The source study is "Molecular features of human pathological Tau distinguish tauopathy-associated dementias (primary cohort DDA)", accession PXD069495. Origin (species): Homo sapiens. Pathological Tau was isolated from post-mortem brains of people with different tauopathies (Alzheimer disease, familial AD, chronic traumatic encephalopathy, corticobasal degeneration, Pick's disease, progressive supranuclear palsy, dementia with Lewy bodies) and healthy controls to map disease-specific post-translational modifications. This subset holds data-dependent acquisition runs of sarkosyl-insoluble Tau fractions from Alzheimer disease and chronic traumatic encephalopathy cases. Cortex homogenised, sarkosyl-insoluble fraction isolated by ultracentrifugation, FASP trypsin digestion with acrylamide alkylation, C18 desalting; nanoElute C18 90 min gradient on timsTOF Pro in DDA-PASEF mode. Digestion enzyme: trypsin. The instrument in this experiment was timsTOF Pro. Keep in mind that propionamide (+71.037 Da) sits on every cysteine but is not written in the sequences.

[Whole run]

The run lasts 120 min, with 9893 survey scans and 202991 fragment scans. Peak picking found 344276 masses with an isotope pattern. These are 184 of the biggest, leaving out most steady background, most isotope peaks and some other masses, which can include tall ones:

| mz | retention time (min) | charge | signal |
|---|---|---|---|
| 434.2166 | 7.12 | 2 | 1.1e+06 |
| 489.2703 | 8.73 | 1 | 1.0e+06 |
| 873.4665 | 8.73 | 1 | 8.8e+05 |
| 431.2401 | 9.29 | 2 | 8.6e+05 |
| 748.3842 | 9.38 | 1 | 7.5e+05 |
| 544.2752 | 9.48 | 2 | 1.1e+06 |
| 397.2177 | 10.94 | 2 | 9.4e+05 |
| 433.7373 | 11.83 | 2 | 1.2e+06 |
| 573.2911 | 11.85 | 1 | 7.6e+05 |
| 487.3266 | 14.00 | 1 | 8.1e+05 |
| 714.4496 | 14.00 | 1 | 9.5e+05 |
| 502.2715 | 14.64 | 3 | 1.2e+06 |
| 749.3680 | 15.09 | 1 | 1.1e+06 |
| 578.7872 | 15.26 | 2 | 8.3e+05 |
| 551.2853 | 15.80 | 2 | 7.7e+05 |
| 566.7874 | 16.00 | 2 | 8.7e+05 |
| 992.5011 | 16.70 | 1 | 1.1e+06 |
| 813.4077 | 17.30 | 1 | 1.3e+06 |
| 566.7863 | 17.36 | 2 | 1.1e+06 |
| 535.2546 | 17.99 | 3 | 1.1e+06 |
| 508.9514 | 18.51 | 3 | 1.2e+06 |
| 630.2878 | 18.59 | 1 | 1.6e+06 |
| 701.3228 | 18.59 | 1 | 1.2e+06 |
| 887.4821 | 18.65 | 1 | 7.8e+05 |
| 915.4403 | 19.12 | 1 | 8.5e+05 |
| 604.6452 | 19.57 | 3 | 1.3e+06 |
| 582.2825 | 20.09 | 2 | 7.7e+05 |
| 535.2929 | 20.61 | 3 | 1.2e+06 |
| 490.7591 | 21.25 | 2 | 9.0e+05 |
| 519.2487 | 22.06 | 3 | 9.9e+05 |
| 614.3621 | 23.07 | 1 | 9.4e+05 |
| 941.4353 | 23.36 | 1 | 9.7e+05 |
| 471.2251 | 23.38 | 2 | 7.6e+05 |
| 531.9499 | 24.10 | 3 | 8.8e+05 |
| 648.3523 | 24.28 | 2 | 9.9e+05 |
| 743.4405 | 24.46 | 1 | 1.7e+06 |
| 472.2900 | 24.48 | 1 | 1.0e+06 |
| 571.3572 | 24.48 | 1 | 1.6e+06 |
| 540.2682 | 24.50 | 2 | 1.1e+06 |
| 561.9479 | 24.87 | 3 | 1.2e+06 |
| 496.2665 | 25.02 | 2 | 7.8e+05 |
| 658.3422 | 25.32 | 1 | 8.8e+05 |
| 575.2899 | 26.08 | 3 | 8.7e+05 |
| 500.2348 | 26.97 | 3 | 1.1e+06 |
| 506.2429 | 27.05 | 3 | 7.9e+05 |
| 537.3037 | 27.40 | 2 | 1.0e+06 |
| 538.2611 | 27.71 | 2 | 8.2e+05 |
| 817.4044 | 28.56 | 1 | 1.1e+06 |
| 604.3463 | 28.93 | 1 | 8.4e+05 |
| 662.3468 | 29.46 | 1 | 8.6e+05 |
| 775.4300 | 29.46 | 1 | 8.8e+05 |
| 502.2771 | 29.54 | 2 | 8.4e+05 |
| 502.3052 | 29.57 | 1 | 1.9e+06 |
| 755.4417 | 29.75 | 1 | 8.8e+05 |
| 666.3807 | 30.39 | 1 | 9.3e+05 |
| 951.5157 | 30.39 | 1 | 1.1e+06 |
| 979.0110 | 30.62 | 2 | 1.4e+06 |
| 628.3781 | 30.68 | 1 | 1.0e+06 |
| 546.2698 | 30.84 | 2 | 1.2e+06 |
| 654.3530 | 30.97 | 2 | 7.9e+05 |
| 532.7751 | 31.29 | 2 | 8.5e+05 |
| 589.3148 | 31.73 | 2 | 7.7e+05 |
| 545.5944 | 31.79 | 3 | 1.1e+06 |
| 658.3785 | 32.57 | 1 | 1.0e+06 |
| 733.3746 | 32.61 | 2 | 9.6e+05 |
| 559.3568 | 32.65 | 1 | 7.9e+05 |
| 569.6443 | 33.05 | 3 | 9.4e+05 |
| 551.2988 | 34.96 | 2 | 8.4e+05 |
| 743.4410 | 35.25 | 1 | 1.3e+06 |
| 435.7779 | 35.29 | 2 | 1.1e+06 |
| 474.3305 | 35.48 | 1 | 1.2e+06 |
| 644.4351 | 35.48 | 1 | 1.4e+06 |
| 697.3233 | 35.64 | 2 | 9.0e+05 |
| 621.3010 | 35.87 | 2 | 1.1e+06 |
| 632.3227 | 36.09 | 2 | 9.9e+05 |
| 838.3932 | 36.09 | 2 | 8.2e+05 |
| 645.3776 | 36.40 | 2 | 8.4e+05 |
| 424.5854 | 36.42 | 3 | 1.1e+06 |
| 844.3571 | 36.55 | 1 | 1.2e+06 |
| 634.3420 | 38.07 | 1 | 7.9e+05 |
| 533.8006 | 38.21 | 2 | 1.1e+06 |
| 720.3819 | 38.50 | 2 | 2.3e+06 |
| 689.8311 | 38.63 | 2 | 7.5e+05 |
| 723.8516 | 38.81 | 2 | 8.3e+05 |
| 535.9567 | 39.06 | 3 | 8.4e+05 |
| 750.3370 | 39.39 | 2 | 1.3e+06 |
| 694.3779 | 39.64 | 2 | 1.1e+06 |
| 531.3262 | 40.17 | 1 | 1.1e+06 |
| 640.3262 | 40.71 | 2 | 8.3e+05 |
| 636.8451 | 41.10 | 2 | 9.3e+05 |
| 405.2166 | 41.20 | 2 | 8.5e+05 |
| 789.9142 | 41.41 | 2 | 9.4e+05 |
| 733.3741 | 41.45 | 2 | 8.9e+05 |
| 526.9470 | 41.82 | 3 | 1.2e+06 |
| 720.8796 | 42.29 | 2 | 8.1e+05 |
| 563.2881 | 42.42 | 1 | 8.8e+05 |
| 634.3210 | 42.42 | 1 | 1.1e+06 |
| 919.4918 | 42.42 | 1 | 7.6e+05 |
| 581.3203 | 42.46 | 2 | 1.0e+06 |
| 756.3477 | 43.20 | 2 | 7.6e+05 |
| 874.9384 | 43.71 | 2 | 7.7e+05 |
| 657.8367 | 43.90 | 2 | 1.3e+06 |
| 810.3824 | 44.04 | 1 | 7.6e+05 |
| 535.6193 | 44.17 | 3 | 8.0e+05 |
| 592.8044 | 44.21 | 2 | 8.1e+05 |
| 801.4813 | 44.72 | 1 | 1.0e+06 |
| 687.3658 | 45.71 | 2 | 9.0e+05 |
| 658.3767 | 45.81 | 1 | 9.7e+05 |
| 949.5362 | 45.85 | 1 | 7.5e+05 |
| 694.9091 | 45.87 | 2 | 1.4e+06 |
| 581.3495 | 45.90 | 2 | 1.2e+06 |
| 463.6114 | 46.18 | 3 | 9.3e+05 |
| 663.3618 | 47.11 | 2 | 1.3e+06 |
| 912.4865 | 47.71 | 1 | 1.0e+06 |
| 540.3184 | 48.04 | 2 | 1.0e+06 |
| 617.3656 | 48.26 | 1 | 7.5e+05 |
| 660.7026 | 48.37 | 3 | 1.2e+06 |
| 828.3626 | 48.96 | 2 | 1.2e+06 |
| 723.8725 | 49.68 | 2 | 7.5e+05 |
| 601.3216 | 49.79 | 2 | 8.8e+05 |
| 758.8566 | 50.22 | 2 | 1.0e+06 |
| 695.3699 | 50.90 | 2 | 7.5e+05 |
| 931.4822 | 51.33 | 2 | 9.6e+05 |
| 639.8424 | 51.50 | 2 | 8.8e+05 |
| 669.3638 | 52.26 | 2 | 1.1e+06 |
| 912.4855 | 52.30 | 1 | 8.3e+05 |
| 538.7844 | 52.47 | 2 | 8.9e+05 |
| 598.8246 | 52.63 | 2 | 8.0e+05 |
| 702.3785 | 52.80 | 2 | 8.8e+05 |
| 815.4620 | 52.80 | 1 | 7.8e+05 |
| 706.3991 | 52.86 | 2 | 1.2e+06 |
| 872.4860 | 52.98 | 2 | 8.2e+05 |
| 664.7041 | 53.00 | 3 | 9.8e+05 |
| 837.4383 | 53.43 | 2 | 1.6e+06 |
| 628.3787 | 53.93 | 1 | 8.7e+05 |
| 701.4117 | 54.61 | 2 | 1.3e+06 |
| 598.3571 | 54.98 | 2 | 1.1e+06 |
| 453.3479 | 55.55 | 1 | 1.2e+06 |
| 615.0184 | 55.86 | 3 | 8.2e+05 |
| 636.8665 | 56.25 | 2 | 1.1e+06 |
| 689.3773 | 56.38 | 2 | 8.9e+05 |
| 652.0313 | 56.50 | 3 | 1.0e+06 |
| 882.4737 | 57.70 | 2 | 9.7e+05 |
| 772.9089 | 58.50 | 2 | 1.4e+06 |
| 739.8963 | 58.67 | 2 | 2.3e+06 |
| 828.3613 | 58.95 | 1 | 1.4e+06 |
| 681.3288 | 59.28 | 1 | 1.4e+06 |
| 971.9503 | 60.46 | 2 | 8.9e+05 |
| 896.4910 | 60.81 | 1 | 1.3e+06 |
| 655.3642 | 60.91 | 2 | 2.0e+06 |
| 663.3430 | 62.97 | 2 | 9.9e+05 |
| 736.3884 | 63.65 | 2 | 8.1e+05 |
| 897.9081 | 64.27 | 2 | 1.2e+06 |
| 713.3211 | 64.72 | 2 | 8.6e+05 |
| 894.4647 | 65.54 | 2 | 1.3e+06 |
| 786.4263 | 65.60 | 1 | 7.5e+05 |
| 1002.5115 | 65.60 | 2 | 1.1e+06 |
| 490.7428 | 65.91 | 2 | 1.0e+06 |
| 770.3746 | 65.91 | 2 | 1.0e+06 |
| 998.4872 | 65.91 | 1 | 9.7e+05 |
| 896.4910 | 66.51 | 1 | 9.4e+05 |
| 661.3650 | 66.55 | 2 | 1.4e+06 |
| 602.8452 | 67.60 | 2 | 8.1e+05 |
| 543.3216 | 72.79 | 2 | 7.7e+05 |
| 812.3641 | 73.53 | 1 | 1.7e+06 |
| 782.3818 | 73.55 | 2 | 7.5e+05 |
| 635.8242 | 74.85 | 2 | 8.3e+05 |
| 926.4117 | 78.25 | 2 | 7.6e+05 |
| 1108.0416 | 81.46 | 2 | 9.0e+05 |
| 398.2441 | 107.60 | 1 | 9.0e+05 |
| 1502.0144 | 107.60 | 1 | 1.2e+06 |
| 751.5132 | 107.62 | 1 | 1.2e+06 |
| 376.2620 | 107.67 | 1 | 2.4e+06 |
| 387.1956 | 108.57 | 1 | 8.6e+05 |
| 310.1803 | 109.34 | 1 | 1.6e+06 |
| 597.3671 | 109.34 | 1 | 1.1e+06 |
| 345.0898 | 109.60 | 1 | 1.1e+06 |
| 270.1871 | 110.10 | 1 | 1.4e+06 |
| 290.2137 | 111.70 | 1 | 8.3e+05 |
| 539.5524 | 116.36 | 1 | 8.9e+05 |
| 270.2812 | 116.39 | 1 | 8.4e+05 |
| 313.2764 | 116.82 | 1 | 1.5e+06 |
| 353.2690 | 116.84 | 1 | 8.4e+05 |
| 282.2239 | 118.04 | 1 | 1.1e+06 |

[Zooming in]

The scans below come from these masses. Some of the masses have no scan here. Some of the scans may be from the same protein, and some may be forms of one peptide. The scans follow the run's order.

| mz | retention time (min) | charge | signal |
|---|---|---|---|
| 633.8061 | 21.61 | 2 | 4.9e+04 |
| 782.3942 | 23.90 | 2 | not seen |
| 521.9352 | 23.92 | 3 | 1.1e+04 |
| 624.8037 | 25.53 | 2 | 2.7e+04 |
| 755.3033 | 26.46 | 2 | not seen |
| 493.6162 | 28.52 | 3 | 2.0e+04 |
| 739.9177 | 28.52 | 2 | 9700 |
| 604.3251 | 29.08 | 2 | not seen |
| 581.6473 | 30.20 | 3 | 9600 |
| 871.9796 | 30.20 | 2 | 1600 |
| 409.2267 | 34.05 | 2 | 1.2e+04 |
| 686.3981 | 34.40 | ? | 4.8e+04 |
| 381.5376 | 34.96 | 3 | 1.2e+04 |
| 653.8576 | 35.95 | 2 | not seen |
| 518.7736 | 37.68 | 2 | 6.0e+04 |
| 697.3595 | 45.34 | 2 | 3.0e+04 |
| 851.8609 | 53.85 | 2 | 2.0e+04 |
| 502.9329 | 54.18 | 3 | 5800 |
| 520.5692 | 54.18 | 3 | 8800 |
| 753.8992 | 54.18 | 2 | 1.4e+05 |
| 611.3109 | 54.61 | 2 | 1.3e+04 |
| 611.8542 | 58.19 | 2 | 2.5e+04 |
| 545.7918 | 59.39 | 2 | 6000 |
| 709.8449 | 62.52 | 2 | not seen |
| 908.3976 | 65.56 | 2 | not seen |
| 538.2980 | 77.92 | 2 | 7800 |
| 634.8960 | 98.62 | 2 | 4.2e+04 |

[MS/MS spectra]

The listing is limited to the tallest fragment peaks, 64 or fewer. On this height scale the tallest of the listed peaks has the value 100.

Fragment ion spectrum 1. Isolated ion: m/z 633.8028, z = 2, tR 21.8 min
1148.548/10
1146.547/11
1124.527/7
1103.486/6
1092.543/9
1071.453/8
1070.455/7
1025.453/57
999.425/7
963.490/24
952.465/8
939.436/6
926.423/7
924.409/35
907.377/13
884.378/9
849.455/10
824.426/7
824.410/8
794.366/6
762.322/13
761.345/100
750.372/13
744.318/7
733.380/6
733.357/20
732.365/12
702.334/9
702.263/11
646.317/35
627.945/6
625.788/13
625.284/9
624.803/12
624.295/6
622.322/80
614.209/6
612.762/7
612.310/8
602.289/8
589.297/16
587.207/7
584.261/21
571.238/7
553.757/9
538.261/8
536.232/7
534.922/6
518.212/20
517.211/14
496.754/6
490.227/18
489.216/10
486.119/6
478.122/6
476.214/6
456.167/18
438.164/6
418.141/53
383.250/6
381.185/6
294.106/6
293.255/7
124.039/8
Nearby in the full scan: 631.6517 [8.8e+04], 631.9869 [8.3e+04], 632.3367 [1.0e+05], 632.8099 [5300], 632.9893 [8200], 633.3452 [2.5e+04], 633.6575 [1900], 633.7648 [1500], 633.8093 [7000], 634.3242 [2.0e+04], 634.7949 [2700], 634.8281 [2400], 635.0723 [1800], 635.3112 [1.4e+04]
Annotated peaks: 418.141 b3 | 476.214 int PSGSF | 489.216 a4 | 517.211 b4 | 538.261 y10-NH3++ | 622.322 y6 | 625.284 precursor-NH3++ | 625.788 precursor-NH3++ M+1 | 732.365 y7-H2O | 733.357 y7-NH3 | 750.372 y7 | 849.455 y8 | 963.490 y9 | 1092.543 y10
Likeliest peptide: CENVQPSGSFK
P(correct): 0.90
Protein: Serine dehydratase-like (SDSL, Q96GA7)

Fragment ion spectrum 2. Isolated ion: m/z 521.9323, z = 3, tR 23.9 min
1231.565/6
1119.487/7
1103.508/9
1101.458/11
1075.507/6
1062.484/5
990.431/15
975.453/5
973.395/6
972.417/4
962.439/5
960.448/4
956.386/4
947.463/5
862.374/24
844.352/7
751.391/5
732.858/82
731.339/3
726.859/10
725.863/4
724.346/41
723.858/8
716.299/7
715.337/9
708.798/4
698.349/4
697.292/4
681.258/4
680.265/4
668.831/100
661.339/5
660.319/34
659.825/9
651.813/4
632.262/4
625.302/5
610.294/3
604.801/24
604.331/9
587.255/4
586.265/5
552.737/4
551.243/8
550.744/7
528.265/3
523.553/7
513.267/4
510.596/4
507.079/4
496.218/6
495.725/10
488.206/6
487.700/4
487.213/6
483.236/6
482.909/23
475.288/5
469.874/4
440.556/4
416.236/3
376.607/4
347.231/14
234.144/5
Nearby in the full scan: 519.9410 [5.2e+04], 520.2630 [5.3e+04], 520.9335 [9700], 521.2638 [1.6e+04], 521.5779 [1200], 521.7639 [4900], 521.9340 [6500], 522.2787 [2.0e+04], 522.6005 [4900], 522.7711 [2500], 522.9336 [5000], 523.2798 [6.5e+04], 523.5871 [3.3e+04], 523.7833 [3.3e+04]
Annotated peaks: 234.144 y2 | 347.231 y3 | 475.288 y4 | 604.331 y5 | 604.801 y10++ | 659.825 y11-H2O++ | 660.319 y11-NH3++ | 668.831 y11++ | 698.349 b6 | 723.858 y12-H2O++ | 724.346 y12-NH3++ | 732.858 y12++ | 751.391 y6 | 960.448 b8
Likeliest peptide: VQQGERDFEQISK
P(correct): 0.99
Protein: Sorting nexin-2 (SNX2, O60749)

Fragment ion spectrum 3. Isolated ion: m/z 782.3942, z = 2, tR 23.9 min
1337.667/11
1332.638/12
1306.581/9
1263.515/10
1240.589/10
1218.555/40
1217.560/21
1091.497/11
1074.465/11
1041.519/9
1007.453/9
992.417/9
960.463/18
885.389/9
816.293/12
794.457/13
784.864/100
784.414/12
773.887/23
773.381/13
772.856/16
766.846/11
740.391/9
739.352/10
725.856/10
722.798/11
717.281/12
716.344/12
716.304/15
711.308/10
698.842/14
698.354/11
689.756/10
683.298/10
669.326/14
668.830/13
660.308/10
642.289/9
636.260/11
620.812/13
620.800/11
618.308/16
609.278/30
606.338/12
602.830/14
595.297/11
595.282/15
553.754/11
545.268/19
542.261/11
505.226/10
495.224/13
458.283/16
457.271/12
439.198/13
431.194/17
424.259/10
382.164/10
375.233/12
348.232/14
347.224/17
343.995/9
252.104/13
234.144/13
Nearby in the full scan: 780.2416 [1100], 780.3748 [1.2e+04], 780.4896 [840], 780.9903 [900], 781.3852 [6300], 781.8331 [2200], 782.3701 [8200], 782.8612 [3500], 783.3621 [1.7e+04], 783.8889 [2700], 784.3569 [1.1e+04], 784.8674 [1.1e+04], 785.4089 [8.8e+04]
Same neutral mass as scan 2, in a different charge state and at about the same time. The peaks in common include that scan's b6, b8, y2, y3 and y11++.
Annotated peaks: 234.144 y2 | 347.224 y3 | 457.271 y4-H2O | 542.261 b5 | 609.278 b10++ | 660.308 y11-NH3++ | 668.830 y11++ | 669.326 y11++ M+1 | 698.354 b6 | 773.381 precursor-H2O++ | 773.887 precursor-NH3++ | 960.463 b8 | 1217.560 b10
Likeliest peptide: VQQGERDFEQISK
P(correct): 0.99
Protein: Sorting nexin-2 (SNX2, O60749)

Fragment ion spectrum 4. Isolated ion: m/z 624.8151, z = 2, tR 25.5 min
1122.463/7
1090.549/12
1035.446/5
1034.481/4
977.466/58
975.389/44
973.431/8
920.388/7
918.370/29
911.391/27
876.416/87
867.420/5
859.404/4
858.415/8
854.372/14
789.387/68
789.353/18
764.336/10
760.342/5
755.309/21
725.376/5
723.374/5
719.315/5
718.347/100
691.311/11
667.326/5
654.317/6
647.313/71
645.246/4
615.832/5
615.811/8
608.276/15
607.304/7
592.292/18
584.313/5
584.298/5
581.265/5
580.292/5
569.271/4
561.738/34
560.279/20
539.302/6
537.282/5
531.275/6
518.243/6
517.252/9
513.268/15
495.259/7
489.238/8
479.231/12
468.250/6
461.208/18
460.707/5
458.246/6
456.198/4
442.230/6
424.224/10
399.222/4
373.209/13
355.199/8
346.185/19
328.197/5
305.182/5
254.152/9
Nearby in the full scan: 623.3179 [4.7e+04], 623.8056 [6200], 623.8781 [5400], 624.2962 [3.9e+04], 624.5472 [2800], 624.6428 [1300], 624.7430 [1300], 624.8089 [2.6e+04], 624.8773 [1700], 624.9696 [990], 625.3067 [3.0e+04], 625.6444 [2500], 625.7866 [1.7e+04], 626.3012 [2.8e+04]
Annotated peaks: 254.152 b3-H2O | 346.185 y3 | 355.199 b4-H2O | 373.209 b4 | 442.230 b5-H2O | 461.208 y4 | 489.238 y10++ | 513.268 b6-H2O | 531.275 b6 | 560.279 y5 | 580.292 y12-H2O++ | 584.298 b7-H2O | 615.811 precursor-H2O++ | 647.313 y6 | 718.347 y7 | 789.387 y8 | 858.415 y9-H2O | 859.404 y9-NH3 | 876.416 y9 | 977.466 y10 | 1090.549 y11
Likeliest peptide: ASLTSAASVDGNR
P(correct): 0.99
Protein: Protein NDRG2 (NDRG2, Q9UN36)

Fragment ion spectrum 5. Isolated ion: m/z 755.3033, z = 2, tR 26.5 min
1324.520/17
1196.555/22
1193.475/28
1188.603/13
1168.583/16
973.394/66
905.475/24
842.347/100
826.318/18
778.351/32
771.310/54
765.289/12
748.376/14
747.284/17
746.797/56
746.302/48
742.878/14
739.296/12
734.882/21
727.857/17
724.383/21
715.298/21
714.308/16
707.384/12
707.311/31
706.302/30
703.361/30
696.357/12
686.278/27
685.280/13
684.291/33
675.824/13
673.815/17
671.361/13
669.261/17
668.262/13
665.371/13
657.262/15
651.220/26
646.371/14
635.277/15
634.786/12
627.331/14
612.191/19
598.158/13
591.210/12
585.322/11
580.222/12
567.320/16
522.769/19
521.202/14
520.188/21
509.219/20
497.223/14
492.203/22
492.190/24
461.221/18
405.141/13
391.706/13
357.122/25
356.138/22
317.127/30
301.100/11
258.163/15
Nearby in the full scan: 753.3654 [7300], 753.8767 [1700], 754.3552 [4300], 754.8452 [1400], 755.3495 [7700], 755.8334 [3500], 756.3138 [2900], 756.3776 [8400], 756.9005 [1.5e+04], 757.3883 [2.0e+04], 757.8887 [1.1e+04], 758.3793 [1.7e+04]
Annotated peaks: 317.127 b3 | 356.138 b4-H2O | 357.122 b4-NH3 | 520.188 b5-NH3 | 580.222 y4-NH3 | 651.220 b6-NH3 | 668.262 b6 | 684.291 y5 | 707.311 y6-CH4SO | 739.296 b7 | 746.302 precursor-H2O++ | 746.797 precursor-NH3++ | 771.310 y6 | 778.351 y7-CH4SO | 826.318 b8 | 842.347 y7 | 973.394 y8 | 1193.475 y10 | 1324.520 y11
Likeliest peptide: QGMGYMASSCM(ox)TR
P(correct): 0.99
Protein: Protein NDRG2 (NDRG2, Q9UN36)

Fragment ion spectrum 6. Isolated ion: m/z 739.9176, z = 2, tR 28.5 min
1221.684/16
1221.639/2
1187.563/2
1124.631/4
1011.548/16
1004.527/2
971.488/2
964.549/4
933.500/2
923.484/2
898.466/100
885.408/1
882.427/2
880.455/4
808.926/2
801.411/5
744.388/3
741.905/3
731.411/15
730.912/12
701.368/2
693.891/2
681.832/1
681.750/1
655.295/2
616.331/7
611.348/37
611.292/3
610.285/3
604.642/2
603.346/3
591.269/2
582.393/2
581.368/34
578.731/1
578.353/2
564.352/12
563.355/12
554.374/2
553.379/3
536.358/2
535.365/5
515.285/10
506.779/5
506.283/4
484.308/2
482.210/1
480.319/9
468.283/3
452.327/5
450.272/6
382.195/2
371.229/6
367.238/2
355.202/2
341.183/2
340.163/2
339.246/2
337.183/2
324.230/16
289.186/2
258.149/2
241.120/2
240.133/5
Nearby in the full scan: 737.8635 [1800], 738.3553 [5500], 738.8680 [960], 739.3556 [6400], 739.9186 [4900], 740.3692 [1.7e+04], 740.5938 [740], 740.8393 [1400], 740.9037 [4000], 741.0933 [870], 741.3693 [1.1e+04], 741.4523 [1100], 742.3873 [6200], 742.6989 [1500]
Annotated peaks: 240.133 b2-H2O | 241.120 b2-NH3 | 258.149 b2 | 289.186 y3 | 324.230 int PLL | 337.183 b3-H2O | 355.202 b3 | 450.272 b4-H2O | 452.327 int KPLL | 468.283 b4 | 506.283 y10++ | 515.285 y5 | 563.355 b5-H2O | 581.368 b5 | 610.285 int PGQTPE | 611.348 y12++ | 616.331 y6 | 730.912 precursor-H2O++ | 731.411 precursor-NH3++ | 744.388 y7 | 801.411 y8 | 880.455 y9-H2O | 898.466 y9 | 964.549 b9 | 1011.548 y10 | 1124.631 y11 | 1221.684 y12
Likeliest peptide: EKPLLPGQTPEAAK
P(correct): 0.99
Protein: Protein NDRG2 (NDRG2, Q9UN36)

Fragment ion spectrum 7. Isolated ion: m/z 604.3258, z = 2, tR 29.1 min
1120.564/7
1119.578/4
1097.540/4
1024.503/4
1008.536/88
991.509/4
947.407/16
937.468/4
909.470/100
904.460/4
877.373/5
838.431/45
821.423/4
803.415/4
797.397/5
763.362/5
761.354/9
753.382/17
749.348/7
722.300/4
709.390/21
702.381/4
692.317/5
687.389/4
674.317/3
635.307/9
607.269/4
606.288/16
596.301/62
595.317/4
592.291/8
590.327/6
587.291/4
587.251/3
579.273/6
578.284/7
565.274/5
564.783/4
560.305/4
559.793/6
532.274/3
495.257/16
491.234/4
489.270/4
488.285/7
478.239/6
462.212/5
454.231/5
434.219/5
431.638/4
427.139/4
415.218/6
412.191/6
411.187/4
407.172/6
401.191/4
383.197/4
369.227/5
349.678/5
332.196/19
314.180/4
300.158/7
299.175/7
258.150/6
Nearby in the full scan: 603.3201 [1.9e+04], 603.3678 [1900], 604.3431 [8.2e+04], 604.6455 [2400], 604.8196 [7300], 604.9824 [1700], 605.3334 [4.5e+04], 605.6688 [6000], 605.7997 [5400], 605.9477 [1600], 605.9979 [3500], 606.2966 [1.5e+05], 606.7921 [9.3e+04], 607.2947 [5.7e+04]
Annotated peaks: 299.175 b3 | 300.158 int VAE | 332.196 y3 | 415.218 int AEIT | 495.257 y4 | 559.793 y10-H2O++ | 579.273 y5-NH3 | 595.317 precursor-H2O++ | 596.301 y5 | 709.390 y6 | 838.431 y7 | 909.470 y8 | 991.509 y9-NH3 | 1008.536 y9 | 1119.578 y10-NH3
Likeliest peptide: AQVAEITYGQK
P(correct): 0.99
Protein: Erlin-2 (ERLIN2, O94905)

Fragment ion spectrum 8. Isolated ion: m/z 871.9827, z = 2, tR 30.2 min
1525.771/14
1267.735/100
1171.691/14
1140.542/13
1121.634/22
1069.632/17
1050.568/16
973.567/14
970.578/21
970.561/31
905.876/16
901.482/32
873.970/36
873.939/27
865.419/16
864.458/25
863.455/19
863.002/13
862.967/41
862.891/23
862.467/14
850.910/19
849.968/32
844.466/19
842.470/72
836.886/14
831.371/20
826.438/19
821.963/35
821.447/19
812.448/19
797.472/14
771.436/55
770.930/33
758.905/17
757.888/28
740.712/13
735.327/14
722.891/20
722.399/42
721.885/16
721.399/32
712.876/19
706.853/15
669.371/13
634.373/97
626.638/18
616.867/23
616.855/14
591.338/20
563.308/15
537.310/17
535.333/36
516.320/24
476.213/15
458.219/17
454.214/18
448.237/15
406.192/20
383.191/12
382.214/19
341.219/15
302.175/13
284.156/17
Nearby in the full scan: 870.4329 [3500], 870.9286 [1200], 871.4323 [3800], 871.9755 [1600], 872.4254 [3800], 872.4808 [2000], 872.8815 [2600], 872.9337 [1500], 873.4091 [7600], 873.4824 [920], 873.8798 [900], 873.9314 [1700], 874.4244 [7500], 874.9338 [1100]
Annotated peaks: 284.156 b3-H2O | 302.175 b3 | 476.213 b4 | 516.320 y5 | 634.373 y12++ | 706.853 b13++ | 712.876 y13-NH3++ | 721.399 y13++ | 770.930 y14++ | 771.436 y14++ M+1 | 812.448 y15-H2O++ | 821.447 y15++ | 842.470 y8 | 862.967 precursor-H2O++ | 863.455 precursor-NH3++ | 901.482 b8 | 970.561 y9 | 1069.632 y10 | 1267.735 y12
Likeliest peptide: TTVCPTVKPQTQGLAK
P(correct): 0.99
Protein: Tyrosine-protein kinase Yes (YES1, P07947)

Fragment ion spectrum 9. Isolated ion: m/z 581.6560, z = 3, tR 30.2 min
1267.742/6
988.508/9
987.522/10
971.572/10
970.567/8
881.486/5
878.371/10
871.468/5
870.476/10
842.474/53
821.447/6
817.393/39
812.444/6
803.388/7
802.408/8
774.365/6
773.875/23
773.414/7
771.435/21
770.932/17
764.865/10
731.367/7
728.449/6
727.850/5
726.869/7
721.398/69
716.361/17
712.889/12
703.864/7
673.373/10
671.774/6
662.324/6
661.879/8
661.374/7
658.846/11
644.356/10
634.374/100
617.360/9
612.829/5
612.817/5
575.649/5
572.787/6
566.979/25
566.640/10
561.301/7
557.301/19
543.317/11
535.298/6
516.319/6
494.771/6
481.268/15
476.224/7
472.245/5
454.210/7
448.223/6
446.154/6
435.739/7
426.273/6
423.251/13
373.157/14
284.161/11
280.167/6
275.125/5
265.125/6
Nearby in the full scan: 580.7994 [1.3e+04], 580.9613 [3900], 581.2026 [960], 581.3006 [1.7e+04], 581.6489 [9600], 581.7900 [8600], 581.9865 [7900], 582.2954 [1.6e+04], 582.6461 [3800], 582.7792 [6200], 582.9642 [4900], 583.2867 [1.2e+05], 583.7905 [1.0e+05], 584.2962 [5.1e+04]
Same neutral mass as scan 8, at another charge and at about the same time. Recurring here: that scan's y5, y8, y9, y12, y12++, y13++, y14++ and y15++.
Annotated peaks: 284.161 b3-H2O | 373.157 int CPT | 426.273 int PTVK | 448.223 a4 | 476.224 b4 | 481.268 y13+++ | 516.319 y5 | 575.649 precursor-H2O+++ | 617.360 y6 | 634.374 y12++ | 712.889 y13-NH3++ | 721.398 y13++ | 770.932 y14++ | 771.435 y14++ M+1 | 812.444 y15-H2O++ | 821.447 y15++ | 842.474 y8 | 970.567 y9 | 1267.742 y12
Likeliest peptide: TTVCPTVKPQTQGLAK
P(correct): 0.99
Protein: Tyrosine-protein kinase Yes (YES1, P07947)

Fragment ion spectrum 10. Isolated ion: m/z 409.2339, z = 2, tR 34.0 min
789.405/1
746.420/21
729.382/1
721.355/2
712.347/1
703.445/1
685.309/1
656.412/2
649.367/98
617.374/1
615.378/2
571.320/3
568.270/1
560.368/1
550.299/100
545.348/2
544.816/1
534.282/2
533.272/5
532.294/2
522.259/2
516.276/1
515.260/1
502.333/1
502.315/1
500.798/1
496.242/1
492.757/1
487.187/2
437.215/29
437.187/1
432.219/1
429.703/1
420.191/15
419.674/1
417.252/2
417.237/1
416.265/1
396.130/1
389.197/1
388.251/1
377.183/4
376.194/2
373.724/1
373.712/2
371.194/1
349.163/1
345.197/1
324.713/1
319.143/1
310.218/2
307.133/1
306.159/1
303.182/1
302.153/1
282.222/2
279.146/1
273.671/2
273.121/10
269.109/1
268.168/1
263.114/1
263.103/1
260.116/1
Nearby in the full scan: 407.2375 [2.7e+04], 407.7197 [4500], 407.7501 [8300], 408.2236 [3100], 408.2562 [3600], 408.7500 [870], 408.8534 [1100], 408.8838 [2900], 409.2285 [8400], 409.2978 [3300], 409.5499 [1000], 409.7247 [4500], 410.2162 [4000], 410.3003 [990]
Annotated peaks: 263.103 int FD | 268.168 b3 | 273.121 y2-NH3 | 373.712 y6++ | 420.191 y3-NH3 | 437.215 y3 | 532.294 y4-H2O | 533.272 y4-NH3 | 550.299 y4 | 649.367 y5 | 746.420 y6
Likeliest peptide: APVIFDR
P(correct): 0.95
Protein: Sorting nexin-2 (SNX2, O60749)

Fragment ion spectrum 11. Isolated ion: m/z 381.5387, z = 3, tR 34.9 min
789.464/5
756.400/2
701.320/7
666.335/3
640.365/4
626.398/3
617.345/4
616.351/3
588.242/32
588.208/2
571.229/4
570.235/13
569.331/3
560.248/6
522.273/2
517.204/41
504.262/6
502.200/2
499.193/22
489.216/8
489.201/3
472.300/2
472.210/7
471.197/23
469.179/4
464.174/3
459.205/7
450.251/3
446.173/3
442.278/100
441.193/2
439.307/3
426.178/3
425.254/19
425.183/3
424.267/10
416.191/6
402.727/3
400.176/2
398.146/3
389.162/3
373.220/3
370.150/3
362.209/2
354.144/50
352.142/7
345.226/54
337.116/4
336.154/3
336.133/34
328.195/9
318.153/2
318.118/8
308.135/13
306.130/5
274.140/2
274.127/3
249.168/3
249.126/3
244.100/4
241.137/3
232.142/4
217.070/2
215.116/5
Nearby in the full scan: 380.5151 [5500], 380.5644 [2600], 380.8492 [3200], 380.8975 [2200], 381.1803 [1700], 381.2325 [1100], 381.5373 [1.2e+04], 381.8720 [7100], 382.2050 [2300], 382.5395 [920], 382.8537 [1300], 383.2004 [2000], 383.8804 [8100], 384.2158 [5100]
Annotated peaks: 215.116 y2-NH3 | 232.142 y2 | 328.195 y3-NH3 | 336.133 b3-H2O | 345.226 y3 | 354.144 b3 | 424.267 y4-H2O | 425.254 y4-NH3 | 442.278 y4 | 499.193 b4-H2O | 517.204 b4 | 560.248 a5 | 570.235 b5-H2O | 588.242 b5 | 626.398 y6 | 701.320 b6 | 789.464 y7
Likeliest peptide: ESHYALPLGR
P(correct): 0.99
Protein: Small ribosomal subunit protein eS8 (RPS8, P62241)

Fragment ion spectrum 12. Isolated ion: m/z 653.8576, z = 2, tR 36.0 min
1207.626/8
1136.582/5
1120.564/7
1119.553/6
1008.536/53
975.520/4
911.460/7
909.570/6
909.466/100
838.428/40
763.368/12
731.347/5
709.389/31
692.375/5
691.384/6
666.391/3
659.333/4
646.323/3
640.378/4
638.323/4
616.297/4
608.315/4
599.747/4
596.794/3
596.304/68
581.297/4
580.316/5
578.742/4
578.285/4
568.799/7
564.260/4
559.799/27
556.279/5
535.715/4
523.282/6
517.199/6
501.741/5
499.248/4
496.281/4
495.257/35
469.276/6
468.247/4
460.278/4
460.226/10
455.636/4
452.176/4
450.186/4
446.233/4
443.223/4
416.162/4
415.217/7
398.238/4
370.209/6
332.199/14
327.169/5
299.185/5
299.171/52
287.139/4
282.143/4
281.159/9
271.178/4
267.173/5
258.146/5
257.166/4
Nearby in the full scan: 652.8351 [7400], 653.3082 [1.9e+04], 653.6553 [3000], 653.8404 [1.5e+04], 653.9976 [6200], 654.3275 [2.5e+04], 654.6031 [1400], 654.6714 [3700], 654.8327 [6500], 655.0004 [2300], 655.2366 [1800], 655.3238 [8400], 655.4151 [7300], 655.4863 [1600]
Against scan 7, the neutral mass is about 99.06 Da heavier. Recurring here: scan 7's y3, y4, y5, y6, y7, y8 and y9. Moved by the same mass: scan 7's b3 to 398.238 (b4 here).
Annotated peaks: 258.146 y2-NH3 | 271.178 a3 | 281.159 b3-H2O | 282.143 b3-NH3 | 299.171 b3 | 332.199 y3 | 370.209 int AQVA | 398.238 b4 | 415.217 int AEIT | 446.233 y8-H2O++ | 469.276 b5 | 495.257 y4 | 559.799 y10-H2O++ | 568.799 y10++ | 578.285 y5-H2O | 580.316 b6-H2O | 581.297 b6-NH3 | 596.304 y5 | 691.384 y6-H2O | 709.389 y6 | 838.428 y7 | 909.466 y8 | 975.520 b9 | 1008.536 y9 | 1119.553 y10-NH3 | 1120.564 y10-NH3 M+1 | 1136.582 y10 | 1207.626 y11
Likeliest peptide: VAQVAEITYGQK
P(correct): 0.99
Protein: Erlin-2 (ERLIN2, O94905)

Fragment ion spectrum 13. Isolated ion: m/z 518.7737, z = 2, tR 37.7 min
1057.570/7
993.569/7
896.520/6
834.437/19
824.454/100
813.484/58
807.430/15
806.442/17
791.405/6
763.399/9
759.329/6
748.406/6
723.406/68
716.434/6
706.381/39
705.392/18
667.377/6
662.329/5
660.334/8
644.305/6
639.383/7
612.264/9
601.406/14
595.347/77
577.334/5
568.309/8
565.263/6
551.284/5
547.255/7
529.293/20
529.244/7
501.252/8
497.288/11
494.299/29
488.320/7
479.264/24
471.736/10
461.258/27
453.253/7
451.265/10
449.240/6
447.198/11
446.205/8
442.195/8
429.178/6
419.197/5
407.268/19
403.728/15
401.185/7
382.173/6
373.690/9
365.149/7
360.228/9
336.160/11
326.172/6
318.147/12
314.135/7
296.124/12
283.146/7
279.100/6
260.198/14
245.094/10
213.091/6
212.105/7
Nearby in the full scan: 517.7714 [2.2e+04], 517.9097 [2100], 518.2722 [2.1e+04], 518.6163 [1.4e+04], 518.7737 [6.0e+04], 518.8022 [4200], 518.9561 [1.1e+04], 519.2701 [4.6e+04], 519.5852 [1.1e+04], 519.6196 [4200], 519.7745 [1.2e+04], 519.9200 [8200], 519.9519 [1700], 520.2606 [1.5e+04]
Annotated peaks: 260.198 y2 | 296.124 b3-H2O | 314.135 b3 | 403.728 y7-H2O++ | 407.268 y3 | 442.195 b4 | 449.240 int TSFL | 461.258 y8++ | 494.299 y4 | 577.334 y5-H2O | 595.347 y5 | 612.264 b6-H2O | 705.392 y6-H2O | 706.381 y6-NH3 | 723.406 y6 | 759.329 b7-H2O | 806.442 y7-H2O | 807.430 y7-NH3 | 824.454 y7
Likeliest peptide: DPTQTSFLK
P(correct): 0.99
Protein: Protein NDRG2 (NDRG2, Q9UN36)

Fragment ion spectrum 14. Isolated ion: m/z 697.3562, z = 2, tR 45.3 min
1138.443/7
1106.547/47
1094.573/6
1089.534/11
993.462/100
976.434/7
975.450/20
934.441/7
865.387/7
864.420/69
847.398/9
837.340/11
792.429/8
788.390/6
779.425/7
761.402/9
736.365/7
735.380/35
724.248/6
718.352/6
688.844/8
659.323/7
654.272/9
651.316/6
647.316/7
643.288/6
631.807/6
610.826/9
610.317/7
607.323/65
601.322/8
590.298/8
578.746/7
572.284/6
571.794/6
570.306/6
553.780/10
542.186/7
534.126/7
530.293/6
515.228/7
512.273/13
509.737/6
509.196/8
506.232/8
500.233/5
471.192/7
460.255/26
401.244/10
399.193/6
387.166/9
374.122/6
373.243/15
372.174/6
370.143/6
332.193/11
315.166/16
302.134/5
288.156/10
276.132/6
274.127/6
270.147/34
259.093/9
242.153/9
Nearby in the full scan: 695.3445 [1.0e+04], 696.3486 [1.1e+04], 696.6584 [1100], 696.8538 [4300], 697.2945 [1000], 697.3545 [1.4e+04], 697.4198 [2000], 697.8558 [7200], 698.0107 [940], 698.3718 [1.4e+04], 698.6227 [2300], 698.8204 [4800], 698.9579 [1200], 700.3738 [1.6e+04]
Annotated peaks: 259.093 int EE | 270.147 b3-H2O | 288.156 b3 | 315.166 y3-NH3 | 332.193 y3 | 372.174 int LEE | 373.243 a4 | 401.244 b4 | 460.255 y4 | 500.233 int LEEQ | 512.273 b5-H2O | 553.780 y9++ | 590.298 y5-NH3 | 601.322 y10-H2O++ | 607.323 y5 | 610.317 y10++ | 659.323 b6 | 688.844 precursor-NH3++ | 718.352 y6-NH3 | 735.380 y6 | 847.398 y7-NH3 | 864.420 y7 | 934.441 b8 | 975.450 y8-H2O | 976.434 y8-NH3 | 993.462 y8 | 1089.534 y9-NH3 | 1106.547 y9
Likeliest peptide: SSLLEEQFQQGK
P(correct): 0.99
Protein: Small ribosomal subunit protein eS8 (RPS8, P62241)

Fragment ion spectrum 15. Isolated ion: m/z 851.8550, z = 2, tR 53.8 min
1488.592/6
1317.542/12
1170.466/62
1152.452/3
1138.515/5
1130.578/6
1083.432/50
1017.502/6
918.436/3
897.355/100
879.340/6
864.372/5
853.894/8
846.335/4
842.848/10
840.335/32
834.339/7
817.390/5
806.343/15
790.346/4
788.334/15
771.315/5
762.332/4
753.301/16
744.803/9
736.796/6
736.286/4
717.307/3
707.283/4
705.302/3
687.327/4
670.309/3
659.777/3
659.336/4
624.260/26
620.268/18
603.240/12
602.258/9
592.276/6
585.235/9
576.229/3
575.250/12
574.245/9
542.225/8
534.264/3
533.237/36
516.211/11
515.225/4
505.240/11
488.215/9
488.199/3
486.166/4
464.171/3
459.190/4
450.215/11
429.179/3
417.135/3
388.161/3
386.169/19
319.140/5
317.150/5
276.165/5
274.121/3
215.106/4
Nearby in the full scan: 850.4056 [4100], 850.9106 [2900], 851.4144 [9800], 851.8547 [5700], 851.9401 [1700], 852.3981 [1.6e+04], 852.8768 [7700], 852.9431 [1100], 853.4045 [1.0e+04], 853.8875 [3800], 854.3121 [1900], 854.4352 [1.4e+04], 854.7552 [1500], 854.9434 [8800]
Annotated peaks: 215.106 b2 | 274.121 int SW | 276.165 y2 | 319.140 int GNF | 386.169 b4 | 450.215 y3 | 505.240 a5 | 515.225 b5-H2O | 516.211 b5-NH3 | 533.237 b5 | 542.225 y8++ | 592.276 a6 | 602.258 b6-H2O | 603.240 b6-NH3 | 620.268 b6 | 624.260 y4 | 707.283 y11-H2O++ | 736.286 y5-NH3 | 744.803 y12++ | 753.301 y5 | 788.334 b7-H2O | 806.343 b7 | 840.335 y6 | 842.848 precursor-H2O++ | 846.335 b8-NH3 | 879.340 y7-H2O | 897.355 y7 | 1083.432 y8 | 1152.452 y9-H2O | 1170.466 y9 | 1317.542 y10 | 1488.592 y12
Likeliest peptide: DVGNFSWGSECCTR
P(correct): 0.99
Protein: Small ribosomal subunit protein eS8 (RPS8, P62241)

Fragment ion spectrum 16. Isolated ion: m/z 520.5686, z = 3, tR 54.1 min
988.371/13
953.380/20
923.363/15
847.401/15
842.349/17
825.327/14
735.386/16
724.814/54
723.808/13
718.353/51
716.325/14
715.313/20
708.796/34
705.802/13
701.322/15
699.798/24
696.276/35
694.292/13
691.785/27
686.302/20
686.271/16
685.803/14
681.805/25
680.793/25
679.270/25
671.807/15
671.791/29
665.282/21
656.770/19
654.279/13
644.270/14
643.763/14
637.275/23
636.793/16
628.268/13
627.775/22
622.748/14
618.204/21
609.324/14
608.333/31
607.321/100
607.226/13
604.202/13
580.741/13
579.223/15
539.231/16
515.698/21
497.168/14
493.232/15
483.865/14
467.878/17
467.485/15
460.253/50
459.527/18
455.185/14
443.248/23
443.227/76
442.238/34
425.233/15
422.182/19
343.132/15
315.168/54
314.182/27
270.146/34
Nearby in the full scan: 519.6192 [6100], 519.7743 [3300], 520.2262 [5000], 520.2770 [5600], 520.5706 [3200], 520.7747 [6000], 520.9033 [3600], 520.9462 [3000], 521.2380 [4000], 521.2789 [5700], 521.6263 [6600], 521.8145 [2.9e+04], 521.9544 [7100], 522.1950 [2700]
Annotated peaks: 270.146 b3-H2O | 314.182 y3-H2O | 315.168 y3-NH3 | 442.238 y4-H2O | 443.227 y4-NH3 | 460.253 y4 | 607.321 y5 | 627.775 y10-H2O++ | 628.268 y10-NH3++ | 696.276 b6 | 718.353 y6-NH3 | 723.808 y12++ | 735.386 y6 | 825.327 b7 | 847.401 y7-NH3 | 953.380 b8
Likeliest peptide: ISSLLEEQFQQGK plus an iron(III) ion in place of three protons (+52.911 Da), site not determined
P(correct): 0.40
Protein: Small ribosomal subunit protein eS8 (RPS8, P62241), if the peptide is right

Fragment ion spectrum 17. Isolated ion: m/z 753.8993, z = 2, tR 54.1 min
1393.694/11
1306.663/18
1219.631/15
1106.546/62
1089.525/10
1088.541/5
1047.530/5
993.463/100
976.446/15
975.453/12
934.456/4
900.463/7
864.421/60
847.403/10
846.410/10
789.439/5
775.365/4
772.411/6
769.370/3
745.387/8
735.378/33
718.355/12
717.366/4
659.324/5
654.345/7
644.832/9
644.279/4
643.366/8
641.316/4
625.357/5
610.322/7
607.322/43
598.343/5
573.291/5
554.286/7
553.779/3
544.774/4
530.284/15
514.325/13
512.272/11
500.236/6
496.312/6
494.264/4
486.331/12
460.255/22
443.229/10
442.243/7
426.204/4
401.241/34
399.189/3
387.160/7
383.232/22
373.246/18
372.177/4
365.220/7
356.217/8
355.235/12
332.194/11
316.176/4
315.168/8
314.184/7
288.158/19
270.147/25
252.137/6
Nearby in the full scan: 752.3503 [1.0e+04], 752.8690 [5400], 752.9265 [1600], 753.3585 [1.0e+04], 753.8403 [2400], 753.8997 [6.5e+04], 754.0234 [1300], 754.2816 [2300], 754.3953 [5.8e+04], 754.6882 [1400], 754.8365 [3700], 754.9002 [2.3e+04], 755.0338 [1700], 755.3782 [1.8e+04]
Compared with scan 14, the neutral mass is about 113.09 Da heavier. Shared peaks include that scan's y4, y5, y6, y7, y8, y9, y9++ and y10++. Shifted by that mass: scan 14's b3 to 401.241 (b4 here), b4 to 514.325 (b5 here), b6 to 772.411 (b7 here), b8 to 1047.530 (b9 here).
Annotated peaks: 270.147 b3-H2O | 288.158 b3 | 314.184 y3-H2O | 315.168 y3-NH3 | 332.194 y3 | 356.217 int LLE | 372.177 int LEE | 373.246 a4 | 383.232 b4-H2O | 401.241 b4 | 442.243 y4-H2O | 443.229 y4-NH3 | 460.255 y4 | 486.331 a5 | 496.312 b5-H2O | 500.236 int LEEQ | 514.325 b5 | 544.774 y9-H2O++ | 553.779 y9++ | 607.322 y5 | 610.322 y10++ | 625.357 b6-H2O | 643.366 b6 | 644.832 y11-H2O++ | 718.355 y6-NH3 | 735.378 y6 | 745.387 precursor-NH3++ | 772.411 b7 | 846.410 y7-H2O | 847.403 y7-NH3 | 864.421 y7 | 900.463 b8 | 975.453 y8-H2O | 976.446 y8-NH3 | 993.463 y8 | 1047.530 b9 | 1088.541 y9-H2O | 1089.525 y9-NH3 | 1106.546 y9 | 1219.631 y10 | 1306.663 y11 | 1393.694 y12
Likeliest peptide: ISSLLEEQFQQGK
P(correct): 0.99
Protein: Small ribosomal subunit protein eS8 (RPS8, P62241)

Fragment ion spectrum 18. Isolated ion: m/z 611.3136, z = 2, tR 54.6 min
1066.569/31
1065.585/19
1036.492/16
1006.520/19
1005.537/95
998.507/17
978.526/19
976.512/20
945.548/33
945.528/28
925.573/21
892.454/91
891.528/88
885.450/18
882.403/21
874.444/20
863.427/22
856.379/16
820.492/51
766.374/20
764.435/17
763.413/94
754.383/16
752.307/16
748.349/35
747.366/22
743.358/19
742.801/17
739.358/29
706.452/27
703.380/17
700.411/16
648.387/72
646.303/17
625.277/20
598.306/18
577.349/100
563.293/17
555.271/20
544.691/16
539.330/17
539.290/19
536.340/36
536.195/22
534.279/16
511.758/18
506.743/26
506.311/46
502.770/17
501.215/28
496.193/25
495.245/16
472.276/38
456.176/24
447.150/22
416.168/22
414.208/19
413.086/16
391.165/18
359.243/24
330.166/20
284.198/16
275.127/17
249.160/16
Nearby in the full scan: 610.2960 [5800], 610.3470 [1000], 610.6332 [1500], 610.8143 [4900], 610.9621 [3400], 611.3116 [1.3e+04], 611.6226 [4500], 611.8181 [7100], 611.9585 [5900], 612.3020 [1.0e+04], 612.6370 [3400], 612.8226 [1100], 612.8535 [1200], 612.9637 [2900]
Annotated peaks: 330.166 b3 | 359.243 y3 | 506.311 y4 | 577.349 y5 | 648.387 y6 | 763.413 y7 | 874.444 y8-H2O | 892.454 y8 | 1005.537 y9
Likeliest peptide: SEIEDAAFLAR
P(correct): 0.99
Protein: Erlin-2 (ERLIN2, O94905) (or a close relative)

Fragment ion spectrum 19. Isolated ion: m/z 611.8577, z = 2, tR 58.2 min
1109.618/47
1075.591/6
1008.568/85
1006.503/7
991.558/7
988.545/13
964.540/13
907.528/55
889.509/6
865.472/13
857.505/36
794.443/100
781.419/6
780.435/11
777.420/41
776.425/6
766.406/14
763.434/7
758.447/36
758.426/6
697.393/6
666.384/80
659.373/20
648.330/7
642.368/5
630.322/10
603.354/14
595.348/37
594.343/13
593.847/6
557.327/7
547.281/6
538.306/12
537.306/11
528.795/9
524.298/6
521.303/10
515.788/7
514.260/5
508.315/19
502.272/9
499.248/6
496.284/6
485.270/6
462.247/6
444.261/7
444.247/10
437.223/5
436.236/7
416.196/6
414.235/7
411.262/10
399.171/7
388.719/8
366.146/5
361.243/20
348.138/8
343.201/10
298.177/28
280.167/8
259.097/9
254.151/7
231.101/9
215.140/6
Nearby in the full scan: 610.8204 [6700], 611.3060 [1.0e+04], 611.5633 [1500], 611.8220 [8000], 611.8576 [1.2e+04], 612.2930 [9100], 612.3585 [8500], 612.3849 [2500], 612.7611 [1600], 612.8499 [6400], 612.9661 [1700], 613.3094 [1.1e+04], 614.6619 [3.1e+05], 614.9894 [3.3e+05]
Annotated peaks: 215.140 b2 | 298.177 y5++ | 343.201 int TLQ | 361.243 y3 | 388.719 y7-H2O++ | 411.262 b4-H2O | 414.235 int TLQA | 444.247 int TTLQ | 496.284 y9-NH3++ | 508.315 y4 | 557.327 b5 | 595.348 y5 | 603.354 precursor-NH3++ | 666.384 y6 | 697.393 b7-H2O | 776.425 y7-H2O | 777.420 y7-NH3 | 794.443 y7 | 889.509 y8-H2O | 907.528 y8 | 991.558 y9-NH3 | 1008.568 y9 | 1109.618 y10
Likeliest peptide: ITTLQASFLTK
P(correct): 0.99
Protein: Ras-related protein Rab-21 (RAB21, Q9UL25)

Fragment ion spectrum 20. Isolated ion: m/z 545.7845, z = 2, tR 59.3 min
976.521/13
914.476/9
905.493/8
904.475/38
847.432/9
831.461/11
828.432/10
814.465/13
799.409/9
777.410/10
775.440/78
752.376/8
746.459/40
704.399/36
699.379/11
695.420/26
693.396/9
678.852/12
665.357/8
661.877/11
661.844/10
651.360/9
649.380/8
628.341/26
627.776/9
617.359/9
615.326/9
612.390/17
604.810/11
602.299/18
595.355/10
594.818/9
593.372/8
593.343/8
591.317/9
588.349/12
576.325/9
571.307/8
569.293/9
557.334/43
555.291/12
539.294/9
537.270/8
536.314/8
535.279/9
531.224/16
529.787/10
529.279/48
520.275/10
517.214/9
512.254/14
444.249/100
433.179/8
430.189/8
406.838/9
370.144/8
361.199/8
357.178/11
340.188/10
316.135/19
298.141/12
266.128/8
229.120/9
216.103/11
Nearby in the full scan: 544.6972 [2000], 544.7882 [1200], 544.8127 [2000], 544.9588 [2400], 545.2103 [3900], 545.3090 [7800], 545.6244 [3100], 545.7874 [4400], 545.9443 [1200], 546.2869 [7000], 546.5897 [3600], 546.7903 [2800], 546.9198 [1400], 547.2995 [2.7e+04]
Annotated peaks: 298.141 int PEA | 316.135 b2 | 340.188 int LPE | 444.249 y4 | 537.270 precursor-NH3++ | 557.334 y5 | 704.399 y6 | 775.440 y7 | 904.475 y8
Likeliest peptide: WEAFLPEAK
P(correct): 0.99
Protein: Sorting nexin-2 (SNX2, O60749) (or a close relative)

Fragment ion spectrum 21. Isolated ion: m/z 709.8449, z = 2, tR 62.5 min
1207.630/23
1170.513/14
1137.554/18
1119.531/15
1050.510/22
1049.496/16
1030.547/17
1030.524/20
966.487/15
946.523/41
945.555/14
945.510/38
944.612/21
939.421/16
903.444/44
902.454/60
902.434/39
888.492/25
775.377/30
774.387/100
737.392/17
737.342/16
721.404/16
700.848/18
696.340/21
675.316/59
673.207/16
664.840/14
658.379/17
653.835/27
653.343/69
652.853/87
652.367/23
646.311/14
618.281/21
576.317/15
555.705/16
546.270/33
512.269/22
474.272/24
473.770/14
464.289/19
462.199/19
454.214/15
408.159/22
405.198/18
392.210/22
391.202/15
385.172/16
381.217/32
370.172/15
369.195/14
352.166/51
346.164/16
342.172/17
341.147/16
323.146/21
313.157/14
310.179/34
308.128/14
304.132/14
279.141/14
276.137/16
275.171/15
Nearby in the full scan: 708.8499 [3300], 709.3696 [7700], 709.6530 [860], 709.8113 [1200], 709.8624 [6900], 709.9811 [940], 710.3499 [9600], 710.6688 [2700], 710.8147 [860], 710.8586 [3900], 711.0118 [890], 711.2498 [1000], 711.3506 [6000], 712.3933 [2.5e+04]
Annotated peaks: 352.166 b3-NH3 | 369.195 b3 | 618.281 y5 | 700.848 precursor-H2O++ | 774.387 y6 | 902.454 b7 | 903.444 y7 | 1050.510 y8
Likeliest peptide: DRPFERTITM(ox)H
P(correct): 0.90
Protein: Syntenin-1 (SDCBP, O00560)

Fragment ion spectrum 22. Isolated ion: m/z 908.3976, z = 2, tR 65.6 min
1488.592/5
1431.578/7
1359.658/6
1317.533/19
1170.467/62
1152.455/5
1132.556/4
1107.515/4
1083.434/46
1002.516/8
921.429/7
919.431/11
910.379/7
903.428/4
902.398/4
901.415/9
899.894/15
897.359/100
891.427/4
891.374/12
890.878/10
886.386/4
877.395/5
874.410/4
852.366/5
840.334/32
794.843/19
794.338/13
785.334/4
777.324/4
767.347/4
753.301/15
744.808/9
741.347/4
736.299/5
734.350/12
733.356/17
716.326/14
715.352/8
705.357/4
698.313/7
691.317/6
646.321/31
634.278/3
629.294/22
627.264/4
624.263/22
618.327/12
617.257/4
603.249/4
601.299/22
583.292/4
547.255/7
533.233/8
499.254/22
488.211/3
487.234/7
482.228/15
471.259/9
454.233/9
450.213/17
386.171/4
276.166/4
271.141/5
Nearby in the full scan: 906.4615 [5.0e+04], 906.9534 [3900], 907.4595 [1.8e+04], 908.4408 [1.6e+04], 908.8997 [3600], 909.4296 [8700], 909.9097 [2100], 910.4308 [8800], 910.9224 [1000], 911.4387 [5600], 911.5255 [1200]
Relative to scan 15, the neutral mass is about 113.09 Da heavier. Shared peaks include scan 15's y5, y6, y7, y8, y9, y10, y12 and y12++. Shifted by that mass: that scan's b4 to 499.254 (b5 here), b5 to 646.321 (b6 here), b6 to 733.356 (b7 here), b7 to 919.431 (b8 here).
Annotated peaks: 271.141 int VGN | 276.166 y2 | 450.213 y3 | 471.259 a5 | 482.228 b5-NH3 | 499.254 b5 | 618.327 a6 | 624.263 y4 | 629.294 b6-NH3 | 646.321 b6 | 705.357 a7 | 716.326 b7-NH3 | 733.356 b7 | 744.808 y12++ | 753.301 y5 | 785.334 y13-H2O++ | 794.338 y13++ | 794.843 y13++ M+1 | 840.334 y6 | 897.359 y7 | 901.415 b8-H2O | 902.398 b8-NH3 | 919.431 b8 | 1083.434 y8 | 1152.455 y9-H2O | 1170.467 y9 | 1317.533 y10 | 1431.578 y11 | 1488.592 y12
Likeliest peptide: LDVGNFSWGSECCTR
P(correct): 0.99
Protein: Small ribosomal subunit protein eS8 (RPS8, P62241)

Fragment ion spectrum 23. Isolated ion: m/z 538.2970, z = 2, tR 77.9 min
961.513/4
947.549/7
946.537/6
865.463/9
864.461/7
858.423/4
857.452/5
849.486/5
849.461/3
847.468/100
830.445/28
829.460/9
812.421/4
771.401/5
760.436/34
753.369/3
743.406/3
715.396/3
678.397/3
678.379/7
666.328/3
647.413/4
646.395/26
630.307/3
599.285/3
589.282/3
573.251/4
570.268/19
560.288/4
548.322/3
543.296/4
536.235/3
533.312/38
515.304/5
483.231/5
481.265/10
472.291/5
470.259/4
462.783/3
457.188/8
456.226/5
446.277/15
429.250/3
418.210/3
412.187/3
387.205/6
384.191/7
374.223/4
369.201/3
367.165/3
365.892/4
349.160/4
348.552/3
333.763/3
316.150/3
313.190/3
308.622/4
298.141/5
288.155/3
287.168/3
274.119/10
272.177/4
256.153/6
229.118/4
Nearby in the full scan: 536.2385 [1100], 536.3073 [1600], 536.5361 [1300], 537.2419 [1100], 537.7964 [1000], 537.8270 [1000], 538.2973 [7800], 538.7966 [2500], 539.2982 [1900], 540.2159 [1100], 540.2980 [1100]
Annotated peaks: 229.118 b2 | 274.119 int SW | 288.155 a3 | 298.141 b3-H2O | 316.150 b3 | 387.205 int LSW | 412.187 b4-H2O | 429.250 y3-NH3 | 446.277 y3 | 515.304 y4-H2O | 533.312 y4 | 630.307 b6 | 646.395 y5 | 743.406 y6-NH3 | 760.436 y6 | 829.460 y7-H2O | 830.445 y7-NH3 | 847.468 y7 | 946.537 y8 | 947.549 y8 M+1
Likeliest peptide: (ac)-SVSNLSWLK
P(correct): 0.99
Protein: Isoform 5 of Oxidation resistance protein 1 (OXR1, Q8N573-5)

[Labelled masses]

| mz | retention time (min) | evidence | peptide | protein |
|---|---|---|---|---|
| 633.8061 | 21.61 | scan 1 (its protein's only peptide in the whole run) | CENVQPSGSFK | SDSL (rests on one peptide) |
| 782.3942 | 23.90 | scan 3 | VQQGERDFEQISK | SNX2 |
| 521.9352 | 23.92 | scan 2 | VQQGERDFEQISK | SNX2 |
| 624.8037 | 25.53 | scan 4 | ASLTSAASVDGNR | NDRG2 |
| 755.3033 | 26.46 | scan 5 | QGMGYMASSCM(ox)TR | NDRG2 |
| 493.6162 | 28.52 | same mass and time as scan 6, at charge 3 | EKPLLPGQTPEAAK | NDRG2 |
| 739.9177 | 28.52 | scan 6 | EKPLLPGQTPEAAK | NDRG2 |
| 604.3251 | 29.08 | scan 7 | AQVAEITYGQK | ERLIN2 |
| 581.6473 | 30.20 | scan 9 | TTVCPTVKPQTQGLAK | YES1 |
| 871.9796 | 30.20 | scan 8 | TTVCPTVKPQTQGLAK | YES1 |
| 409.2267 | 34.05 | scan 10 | APVIFDR | SNX2 |
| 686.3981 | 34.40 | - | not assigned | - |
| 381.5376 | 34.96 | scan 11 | ESHYALPLGR | RPS8 |
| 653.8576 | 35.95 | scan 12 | VAQVAEITYGQK | ERLIN2 |
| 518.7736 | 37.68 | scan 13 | DPTQTSFLK | NDRG2 |
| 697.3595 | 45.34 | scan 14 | SSLLEEQFQQGK | RPS8 |
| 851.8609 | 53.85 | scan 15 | DVGNFSWGSECCTR | RPS8 |
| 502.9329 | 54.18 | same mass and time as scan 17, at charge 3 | ISSLLEEQFQQGK | RPS8 |
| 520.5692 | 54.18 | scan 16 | ISSLLEEQFQQGK, carrying an iron(III) ion in place of three protons (+52.911 Da) at an undetermined site (only a guess) | RPS8, if the peptide is right |
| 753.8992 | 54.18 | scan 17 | ISSLLEEQFQQGK | RPS8 |
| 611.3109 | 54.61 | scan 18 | SEIEDAAFLAR | ERLIN2 (or a close relative) |
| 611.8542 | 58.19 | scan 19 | ITTLQASFLTK | RAB21 |
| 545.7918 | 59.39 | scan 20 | WEAFLPEAK | SNX2 (or a close relative) |
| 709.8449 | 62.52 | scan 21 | DRPFERTITM(ox)H | SDCBP |
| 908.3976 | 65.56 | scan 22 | LDVGNFSWGSECCTR | RPS8 |
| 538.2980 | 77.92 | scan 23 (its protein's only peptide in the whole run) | (ac)-SVSNLSWLK | OXR1 (rests on one peptide) |
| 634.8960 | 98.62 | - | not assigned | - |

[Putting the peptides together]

- Scans 2, 3, 10 and 20: 3 peptides of Sorting nexin-2 (SNX2, O60749). These scans cover residues 120-126, 457-469 and 508-516 of its 519 residues. 1 of the peptides could also come from a close relative.
- Scans 4, 5, 6 and 13: 4 peptides of Protein NDRG2 (NDRG2, Q9UN36). These scans cover residues 12-25, 279-287, 312-324 and 331-343 of its 371 residues.
- Scans 7, 12 and 18: 3 peptides of Erlin-2 (ERLIN2, O94905). These scans cover residues 221-232 and 243-253 of its 339 residues. 1 of the peptides could also come from a close relative.
- Scans 11, 14, 15, 17 and 22: 5 peptides of Small ribosomal subunit protein eS8 (RPS8, P62241). These scans cover residues 60-74, 114-123 and 158-170 of its 208 residues. Scan 16 may belong here too.